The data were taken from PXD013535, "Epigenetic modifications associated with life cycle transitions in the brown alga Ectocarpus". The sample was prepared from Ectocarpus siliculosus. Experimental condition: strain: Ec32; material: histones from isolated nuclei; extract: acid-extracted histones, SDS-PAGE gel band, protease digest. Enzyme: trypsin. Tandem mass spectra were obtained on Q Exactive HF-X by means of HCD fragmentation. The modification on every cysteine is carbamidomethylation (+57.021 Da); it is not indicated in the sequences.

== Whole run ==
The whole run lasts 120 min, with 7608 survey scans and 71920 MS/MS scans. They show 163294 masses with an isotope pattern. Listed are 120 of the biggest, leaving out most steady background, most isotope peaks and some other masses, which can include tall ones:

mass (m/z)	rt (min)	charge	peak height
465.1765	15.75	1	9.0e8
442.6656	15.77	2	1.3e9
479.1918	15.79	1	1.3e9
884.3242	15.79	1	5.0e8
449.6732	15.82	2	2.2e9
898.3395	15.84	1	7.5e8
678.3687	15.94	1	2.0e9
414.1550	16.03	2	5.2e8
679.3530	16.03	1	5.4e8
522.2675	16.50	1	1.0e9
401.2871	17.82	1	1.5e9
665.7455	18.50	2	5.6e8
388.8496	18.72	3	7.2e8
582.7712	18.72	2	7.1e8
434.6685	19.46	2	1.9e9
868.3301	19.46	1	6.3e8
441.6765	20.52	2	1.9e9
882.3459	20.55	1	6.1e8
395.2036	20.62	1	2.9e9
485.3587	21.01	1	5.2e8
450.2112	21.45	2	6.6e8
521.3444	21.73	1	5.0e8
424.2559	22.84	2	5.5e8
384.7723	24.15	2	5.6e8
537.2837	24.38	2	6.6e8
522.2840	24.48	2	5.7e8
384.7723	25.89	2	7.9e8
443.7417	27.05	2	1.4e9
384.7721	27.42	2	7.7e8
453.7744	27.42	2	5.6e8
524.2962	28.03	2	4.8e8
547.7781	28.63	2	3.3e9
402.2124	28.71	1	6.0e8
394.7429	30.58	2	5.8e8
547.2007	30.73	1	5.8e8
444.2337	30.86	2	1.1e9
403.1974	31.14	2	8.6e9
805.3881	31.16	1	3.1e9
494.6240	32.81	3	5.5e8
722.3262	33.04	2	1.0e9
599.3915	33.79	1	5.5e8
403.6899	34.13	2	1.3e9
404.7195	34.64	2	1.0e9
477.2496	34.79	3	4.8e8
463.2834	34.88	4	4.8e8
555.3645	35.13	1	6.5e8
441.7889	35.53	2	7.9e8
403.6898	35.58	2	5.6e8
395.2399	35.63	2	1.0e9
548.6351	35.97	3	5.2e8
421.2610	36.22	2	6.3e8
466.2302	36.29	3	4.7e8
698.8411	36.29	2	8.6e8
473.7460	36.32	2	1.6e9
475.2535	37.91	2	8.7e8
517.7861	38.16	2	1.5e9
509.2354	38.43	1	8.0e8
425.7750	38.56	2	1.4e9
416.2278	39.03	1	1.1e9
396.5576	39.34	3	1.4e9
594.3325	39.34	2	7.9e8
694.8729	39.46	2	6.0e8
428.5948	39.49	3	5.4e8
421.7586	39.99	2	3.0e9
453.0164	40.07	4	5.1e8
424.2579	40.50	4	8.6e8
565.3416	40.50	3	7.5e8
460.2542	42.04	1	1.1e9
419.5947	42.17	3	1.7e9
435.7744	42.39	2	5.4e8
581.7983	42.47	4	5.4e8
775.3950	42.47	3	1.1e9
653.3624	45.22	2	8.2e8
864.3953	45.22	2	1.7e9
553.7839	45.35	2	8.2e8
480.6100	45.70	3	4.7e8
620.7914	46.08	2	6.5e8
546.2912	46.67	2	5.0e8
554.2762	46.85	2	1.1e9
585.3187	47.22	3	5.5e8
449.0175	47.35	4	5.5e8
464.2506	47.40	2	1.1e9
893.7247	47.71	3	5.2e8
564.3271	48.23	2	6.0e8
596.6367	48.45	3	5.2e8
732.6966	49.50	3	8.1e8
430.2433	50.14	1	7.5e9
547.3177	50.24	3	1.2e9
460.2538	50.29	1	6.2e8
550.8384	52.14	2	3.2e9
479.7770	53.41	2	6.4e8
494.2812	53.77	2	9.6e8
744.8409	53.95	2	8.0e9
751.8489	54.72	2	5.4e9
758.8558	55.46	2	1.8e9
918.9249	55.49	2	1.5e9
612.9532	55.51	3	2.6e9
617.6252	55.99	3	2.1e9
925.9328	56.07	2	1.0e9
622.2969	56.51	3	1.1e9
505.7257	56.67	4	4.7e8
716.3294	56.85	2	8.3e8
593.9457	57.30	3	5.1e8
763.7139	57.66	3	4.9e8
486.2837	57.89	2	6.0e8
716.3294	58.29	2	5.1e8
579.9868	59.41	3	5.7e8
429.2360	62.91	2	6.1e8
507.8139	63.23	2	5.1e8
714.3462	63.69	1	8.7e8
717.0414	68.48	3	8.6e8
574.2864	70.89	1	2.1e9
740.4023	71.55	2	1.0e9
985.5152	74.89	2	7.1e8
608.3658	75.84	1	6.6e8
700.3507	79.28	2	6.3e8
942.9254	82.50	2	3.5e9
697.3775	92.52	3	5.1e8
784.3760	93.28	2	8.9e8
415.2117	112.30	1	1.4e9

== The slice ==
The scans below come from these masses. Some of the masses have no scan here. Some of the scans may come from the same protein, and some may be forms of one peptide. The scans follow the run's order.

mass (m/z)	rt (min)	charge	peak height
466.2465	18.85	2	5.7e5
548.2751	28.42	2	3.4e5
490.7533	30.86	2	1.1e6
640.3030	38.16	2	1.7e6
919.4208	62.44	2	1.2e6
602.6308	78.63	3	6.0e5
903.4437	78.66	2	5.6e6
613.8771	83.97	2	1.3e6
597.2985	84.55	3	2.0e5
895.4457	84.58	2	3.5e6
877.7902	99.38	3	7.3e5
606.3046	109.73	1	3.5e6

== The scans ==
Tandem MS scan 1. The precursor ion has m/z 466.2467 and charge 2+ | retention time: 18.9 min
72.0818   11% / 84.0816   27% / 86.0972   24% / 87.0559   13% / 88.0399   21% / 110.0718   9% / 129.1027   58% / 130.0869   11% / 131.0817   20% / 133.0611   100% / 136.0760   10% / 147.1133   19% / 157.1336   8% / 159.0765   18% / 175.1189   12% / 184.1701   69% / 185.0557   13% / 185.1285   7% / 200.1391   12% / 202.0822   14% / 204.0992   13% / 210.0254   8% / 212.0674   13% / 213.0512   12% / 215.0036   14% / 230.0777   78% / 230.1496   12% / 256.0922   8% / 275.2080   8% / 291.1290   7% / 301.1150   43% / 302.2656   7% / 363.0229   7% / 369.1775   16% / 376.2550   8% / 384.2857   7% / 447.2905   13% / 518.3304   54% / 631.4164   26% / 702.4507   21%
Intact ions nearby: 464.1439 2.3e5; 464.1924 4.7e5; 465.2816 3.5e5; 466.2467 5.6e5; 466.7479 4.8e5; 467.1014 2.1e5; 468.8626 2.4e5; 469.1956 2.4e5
Fragment annotation: imm K-NH3 (84.0816), imm L/I (86.0972), imm N (87.0559), y1 (133.0611), b2 (200.1391), y2 (204.0992), y3 (291.1290)
Proposed sequence: AKQLAESAN (confidence 0.98)
From: ATP synthase subunit beta (Esi_0327_0021, D7FXG1)

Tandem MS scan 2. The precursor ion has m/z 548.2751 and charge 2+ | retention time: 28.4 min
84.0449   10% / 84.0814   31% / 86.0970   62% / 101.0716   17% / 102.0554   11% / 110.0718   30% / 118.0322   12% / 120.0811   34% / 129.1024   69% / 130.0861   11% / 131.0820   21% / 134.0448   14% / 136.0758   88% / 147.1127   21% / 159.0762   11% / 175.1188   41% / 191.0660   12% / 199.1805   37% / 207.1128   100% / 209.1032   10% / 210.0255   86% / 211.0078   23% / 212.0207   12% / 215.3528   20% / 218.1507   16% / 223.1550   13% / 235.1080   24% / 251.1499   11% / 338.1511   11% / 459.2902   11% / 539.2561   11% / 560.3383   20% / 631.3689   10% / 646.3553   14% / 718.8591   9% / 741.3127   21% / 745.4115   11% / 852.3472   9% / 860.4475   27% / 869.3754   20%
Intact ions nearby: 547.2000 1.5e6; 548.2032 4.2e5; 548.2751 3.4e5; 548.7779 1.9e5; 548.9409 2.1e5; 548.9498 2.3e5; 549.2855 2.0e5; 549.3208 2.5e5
Fragment annotation: imm K-NH3 (84.0814), y1-H2O (129.1024), y1-NH3 (130.0861), imm Y (136.0758), y1 (147.1127), a2 (207.1128), y2 (218.1507), b2 (235.1080), y5 (459.2902), precursor-NH3++ (539.2561), y6 (560.3383), y7 (631.3689), y8 (745.4115), y9 (860.4475)
Proposed sequence: AYDNATAAVAK via the M+1 peak (confidence 0.90); else ILQSDSYNR (confidence 0.05)
Another sequence also explains some of the peaks.

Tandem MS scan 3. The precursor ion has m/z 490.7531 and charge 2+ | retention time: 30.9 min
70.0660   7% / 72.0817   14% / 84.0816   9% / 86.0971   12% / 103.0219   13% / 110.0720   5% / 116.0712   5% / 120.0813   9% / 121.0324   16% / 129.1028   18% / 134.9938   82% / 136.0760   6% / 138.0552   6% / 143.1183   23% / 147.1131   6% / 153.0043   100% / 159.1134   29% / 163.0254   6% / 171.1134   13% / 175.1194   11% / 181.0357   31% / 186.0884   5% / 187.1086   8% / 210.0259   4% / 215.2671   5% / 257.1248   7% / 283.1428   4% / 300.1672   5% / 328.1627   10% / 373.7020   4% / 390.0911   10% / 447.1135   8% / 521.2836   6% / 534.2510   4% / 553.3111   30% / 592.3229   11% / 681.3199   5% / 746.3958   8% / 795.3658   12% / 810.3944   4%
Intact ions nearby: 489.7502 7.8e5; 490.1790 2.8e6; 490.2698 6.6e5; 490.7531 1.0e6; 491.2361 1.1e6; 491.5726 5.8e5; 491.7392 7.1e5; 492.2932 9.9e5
Fragment annotation: imm V (72.0817), imm F (120.0813), a2 (143.1183), b2 (171.1134), y1 (175.1194), y4 (521.2836), y5 (592.3229), y7-CH4SO (746.3958), y7 (810.3944)
Proposed sequence: AVAM[Oxidation]AFQAR (confidence 0.99)
From: 4-hydroxy-3-methylbut-2-enyl diphosphate reductase (IDS, D8LGB8)
Probably mixed in: AGGAAVPSPPR (2+, m/z 490.27): b3 (186.0884), b4 (257.1248), b5 (328.1627), y5 (553.3111)

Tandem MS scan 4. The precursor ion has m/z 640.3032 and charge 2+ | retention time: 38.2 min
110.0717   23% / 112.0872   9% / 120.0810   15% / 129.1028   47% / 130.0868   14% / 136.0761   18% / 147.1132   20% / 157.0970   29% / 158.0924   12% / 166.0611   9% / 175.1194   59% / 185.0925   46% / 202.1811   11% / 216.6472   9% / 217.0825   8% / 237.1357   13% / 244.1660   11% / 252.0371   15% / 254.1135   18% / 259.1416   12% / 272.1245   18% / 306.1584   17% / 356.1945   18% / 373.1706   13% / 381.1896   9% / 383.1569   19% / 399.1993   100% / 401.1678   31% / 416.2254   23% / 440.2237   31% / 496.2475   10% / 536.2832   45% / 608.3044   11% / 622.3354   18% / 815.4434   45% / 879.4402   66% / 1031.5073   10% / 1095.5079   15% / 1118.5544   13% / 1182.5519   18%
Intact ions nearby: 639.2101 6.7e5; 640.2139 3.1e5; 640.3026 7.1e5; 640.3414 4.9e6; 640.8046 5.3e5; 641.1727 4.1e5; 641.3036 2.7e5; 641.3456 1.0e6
Fragment annotation: imm R-NH3 (112.0872), imm Y (136.0761), a2 (157.0970), y1-NH3 (158.0924), y1 (175.1194), b2 (185.0925), SE internal (217.0825), b3-H2O (254.1135), y2-NH3 (259.1416), b3 (272.1245), a4 (373.1706), b4-H2O (383.1569), b4 (401.1678), y7++ (440.2237), y4 (536.2832), precursor-CH4SO++ (608.3044), y7-CH4SO (815.4434), y7 (879.4402), y9 (1095.5079), y10-CH4SO (1118.5544), y10 (1182.5519)
Proposed sequence: PSSEPM[Oxidation]VPYTR (confidence 0.99)
From: ATP-dependent Clp protease proteolytic subunit (CLP, D7FM45)

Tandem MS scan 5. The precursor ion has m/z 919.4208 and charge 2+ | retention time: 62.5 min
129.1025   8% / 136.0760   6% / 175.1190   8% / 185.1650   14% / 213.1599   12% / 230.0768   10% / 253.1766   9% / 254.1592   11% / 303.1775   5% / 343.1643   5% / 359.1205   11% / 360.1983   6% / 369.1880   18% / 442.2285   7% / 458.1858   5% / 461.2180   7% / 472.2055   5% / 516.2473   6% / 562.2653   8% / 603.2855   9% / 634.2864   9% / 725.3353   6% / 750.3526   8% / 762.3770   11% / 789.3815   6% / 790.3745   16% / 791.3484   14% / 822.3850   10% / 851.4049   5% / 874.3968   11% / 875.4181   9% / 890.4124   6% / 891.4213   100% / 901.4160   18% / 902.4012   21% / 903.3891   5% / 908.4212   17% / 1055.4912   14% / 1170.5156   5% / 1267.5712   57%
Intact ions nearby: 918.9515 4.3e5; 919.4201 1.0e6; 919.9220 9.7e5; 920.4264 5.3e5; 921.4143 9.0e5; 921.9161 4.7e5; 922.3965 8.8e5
Fragment annotation: y1 (175.1190), a2 (185.1650), b2 (213.1599), y2 (303.1775), NDE internal (359.1205), y3 (360.1983), b4 (442.2285), LNDE internal (472.2055), y6 (603.2855), y12++ (634.2864), y7 (750.3526), y8 (851.4049), y9-H2O (890.4124), y9 (908.4212), y10 (1055.4912), y11 (1170.5156), y12 (1267.5712)
Proposed sequence: VLNDEPDFGTFGGEGQR (confidence 0.99)
From: ATP-dependent Clp protease proteolytic subunit (CLP, D7FM45)

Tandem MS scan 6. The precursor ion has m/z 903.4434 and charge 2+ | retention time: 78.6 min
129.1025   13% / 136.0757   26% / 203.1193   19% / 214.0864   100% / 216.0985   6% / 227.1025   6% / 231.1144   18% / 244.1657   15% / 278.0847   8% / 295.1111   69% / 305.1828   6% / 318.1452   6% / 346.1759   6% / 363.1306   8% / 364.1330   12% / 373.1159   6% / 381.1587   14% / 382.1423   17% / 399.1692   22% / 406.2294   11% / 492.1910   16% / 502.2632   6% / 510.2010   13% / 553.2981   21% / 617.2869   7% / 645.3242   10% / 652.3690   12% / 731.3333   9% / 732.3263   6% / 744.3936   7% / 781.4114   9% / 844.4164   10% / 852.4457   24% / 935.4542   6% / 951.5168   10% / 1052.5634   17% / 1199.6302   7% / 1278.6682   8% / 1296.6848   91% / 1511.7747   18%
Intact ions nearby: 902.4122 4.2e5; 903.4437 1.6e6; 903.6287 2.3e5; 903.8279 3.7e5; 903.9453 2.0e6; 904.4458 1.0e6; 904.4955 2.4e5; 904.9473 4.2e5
Fragment annotation: y1-H2O (129.1025), SQ internal (216.0985), b2-CH4SO (231.1144), b2 (295.1111), y3 (305.1828), b3-CH4SO (318.1452), PFT internal (346.1759), M[Oxidation]SQ internal (363.1306), b3-H2O (364.1330), b3 (382.1423), y4 (406.2294), b4-H2O (492.1910), b4 (510.2010), y5 (553.2981), PFTVAE internal (645.3242), y6 (652.3690), y7 (781.4114), y8 (852.4457), y9 (951.5168), y10 (1052.5634), y11 (1199.6302), y12-H2O (1278.6682), y12 (1296.6848), y14 (1511.7747)
Proposed sequence: FM[Oxidation]SQPFTVAEVFTGTK (confidence 0.99)
From: ATP synthase subunit beta (Esi_0327_0021, D7FXG1)

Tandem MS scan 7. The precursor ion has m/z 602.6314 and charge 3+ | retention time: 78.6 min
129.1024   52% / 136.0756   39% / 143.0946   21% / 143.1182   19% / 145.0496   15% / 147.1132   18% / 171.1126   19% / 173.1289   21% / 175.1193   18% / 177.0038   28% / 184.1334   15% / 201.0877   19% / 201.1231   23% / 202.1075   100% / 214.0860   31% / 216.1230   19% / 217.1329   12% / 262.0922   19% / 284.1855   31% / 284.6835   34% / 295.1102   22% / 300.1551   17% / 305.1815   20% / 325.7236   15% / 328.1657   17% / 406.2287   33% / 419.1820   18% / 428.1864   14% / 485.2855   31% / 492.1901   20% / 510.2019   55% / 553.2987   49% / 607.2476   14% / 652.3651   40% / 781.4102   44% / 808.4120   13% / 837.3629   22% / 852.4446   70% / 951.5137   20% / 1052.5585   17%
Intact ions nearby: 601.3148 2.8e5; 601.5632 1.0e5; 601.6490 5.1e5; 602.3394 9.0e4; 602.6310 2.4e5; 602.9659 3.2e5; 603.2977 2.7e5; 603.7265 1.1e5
Same neutral mass as scan 6, at another charge and at about the same time. The peaks in common include that scan's y3, y4, y5, y6, y7, y8, y9 and y10.
Fragment annotation: y1-H2O (129.1024), VA-CO internal (143.1182), y1 (147.1132), VA internal (171.1126), TV-CO internal (173.1289), AE internal (201.0877), TV internal (201.1231), b2 (295.1102), VAE internal (300.1551), y3 (305.1815), y4 (406.2287), b4-H2O (492.1901), b4 (510.2019), y5 (553.2987), b5 (607.2476), y6 (652.3651), y7 (781.4102), b7-H2O (837.3629), y8 (852.4446), y9 (951.5137), y10 (1052.5585)
Proposed sequence: FM[Oxidation]SQPFTVAEVFTGTK (confidence 0.99)
From: ATP synthase subunit beta (Esi_0327_0021, D7FXG1)

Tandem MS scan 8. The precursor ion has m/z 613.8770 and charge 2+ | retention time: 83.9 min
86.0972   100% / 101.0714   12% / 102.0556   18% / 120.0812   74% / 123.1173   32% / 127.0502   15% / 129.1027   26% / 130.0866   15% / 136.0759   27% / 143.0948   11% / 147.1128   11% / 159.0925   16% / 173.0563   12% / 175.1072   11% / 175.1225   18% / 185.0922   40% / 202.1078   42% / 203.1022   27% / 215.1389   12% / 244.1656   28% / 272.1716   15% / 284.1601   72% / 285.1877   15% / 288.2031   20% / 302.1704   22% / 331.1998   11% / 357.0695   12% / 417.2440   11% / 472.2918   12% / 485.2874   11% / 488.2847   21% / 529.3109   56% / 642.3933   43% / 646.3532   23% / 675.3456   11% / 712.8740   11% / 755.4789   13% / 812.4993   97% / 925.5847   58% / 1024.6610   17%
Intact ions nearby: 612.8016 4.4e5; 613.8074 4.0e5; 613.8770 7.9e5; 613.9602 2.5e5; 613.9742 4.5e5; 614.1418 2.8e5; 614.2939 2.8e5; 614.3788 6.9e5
Fragment annotation: imm L/I (86.0972), a2 (175.1072), b2-H2O (185.0922), b2 (203.1022), y2 (272.1716), b3-H2O (284.1601), b3 (302.1704), y4 (472.2918), y5 (529.3109), y6 (642.3933), b8 (755.4789), y8 (812.4993), y9 (925.5847), y10 (1024.6610)
Proposed sequence: TTVLGLLGSLPR (confidence 0.99)
From: Uncharacterized protein (Esi_0029_0081, D7FVC3)

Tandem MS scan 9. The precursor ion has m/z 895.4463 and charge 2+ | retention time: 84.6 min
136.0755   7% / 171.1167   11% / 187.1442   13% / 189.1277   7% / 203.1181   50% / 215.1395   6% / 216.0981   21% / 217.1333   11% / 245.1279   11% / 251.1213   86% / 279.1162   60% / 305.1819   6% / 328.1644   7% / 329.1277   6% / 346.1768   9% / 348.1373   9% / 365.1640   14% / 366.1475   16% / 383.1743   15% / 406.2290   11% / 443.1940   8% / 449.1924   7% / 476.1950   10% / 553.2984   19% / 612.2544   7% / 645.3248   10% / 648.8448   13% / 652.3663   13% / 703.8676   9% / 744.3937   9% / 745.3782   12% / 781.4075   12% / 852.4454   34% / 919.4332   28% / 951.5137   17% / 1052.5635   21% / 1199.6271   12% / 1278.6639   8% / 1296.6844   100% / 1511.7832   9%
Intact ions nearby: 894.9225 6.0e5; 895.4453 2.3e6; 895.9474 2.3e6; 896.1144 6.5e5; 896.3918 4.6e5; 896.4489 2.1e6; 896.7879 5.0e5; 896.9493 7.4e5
Compared with scan 6, the neutral mass is about 15.99 Da lighter. Recurring here: that scan's y6, y7, y8, y9, y10, y11, y12 and y14. Shifted by that mass: that scan's b2 to 279.1162, b3 to 366.1475.
Fragment annotation: SQ internal (216.0981), PF-CO internal (217.1333), PF internal (245.1279), a2 (251.1213), b2 (279.1162), y3 (305.1819), PFT-H2O internal (328.1644), PFT internal (346.1768), b3-H2O (348.1373), b3 (366.1475), y4 (406.2290), b4-H2O (476.1950), y5 (553.2984), PFTVAE internal (645.3248), y12++ (648.8448), y6 (652.3663), y13-H2O++ (703.8676), y7 (781.4075), y8 (852.4454), y9 (951.5137), y10 (1052.5635), y11 (1199.6271), y12-H2O (1278.6639), y12 (1296.6844), y14 (1511.7832)
Proposed sequence: FMSQPFTVAEVFTGTK (confidence 0.99)
From: ATP synthase subunit beta (Esi_0327_0021, D7FXG1)

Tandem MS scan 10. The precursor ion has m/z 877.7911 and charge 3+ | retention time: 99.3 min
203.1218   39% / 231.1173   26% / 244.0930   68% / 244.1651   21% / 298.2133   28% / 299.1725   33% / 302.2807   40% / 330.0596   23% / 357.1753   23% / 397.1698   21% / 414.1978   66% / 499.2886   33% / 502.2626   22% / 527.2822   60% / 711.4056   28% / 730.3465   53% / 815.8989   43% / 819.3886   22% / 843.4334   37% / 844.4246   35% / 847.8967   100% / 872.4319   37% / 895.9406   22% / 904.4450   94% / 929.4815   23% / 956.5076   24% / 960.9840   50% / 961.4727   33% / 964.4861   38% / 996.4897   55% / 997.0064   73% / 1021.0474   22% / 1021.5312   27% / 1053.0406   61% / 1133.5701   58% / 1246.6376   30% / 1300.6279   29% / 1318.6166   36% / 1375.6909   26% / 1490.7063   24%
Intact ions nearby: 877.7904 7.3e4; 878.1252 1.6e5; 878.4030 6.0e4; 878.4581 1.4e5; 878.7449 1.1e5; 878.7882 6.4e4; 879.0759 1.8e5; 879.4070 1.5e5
Fragment annotation: b3 (299.1725), y10 (1133.5701), y12 (1375.6909), y13 (1490.7063)
Proposed sequence: GLQEIIAILGMDELSEDDKLTVAR via the M+2 peak (confidence 0.30); else GLQ[Deamidated]EIIAILGMDELSEDDKLTVAR via the M+1 peak (confidence 0.25); else other (confidence 0.45)
Deamidation and a 13C precursor both add about 1 Da.
From: ATP synthase subunit beta (Esi_0327_0021, D7FXG1), if the peptide is right

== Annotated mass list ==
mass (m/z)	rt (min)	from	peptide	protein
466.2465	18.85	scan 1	AKQLAESAN	ATP synthase subunit beta (D7FXG1)
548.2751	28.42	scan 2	AYDNATAAVAK via the M+1 peak	-
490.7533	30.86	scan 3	AVAM[Oxidation]AFQAR	IDS
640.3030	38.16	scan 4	PSSEPM[Oxidation]VPYTR	CLP
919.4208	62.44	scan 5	VLNDEPDFGTFGGEGQR	CLP
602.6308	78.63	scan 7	FM[Oxidation]SQPFTVAEVFTGTK	ATP synthase subunit beta (D7FXG1)
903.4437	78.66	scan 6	FM[Oxidation]SQPFTVAEVFTGTK	ATP synthase subunit beta (D7FXG1)
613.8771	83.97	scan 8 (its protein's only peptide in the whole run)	TTVLGLLGSLPR	Uncharacterized protein (D7FVC3) (rests on one peptide)
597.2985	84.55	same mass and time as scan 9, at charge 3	FMSQPFTVAEVFTGTK	ATP synthase subunit beta (D7FXG1)
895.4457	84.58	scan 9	FMSQPFTVAEVFTGTK	ATP synthase subunit beta (D7FXG1)
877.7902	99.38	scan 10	GLQEIIAILGMDELSEDDKLTVAR via the M+2 peak (only a guess)	ATP synthase subunit beta (D7FXG1), if the peptide is right
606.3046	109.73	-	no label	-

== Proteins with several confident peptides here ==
- Scans 1, 6, 7 and 9: 2 peptides of ATP synthase subunit beta (Esi_0327_0021, D7FXG1). These scans cover residues 443-458 and 500-508 of its 508 residues. Scan 10 may belong here too.
- Scans 4 and 5: 2 peptides of ATP-dependent Clp protease proteolytic subunit (CLP, D7FM45). These scans cover residues 2-12 and 217-233 of its 256 residues.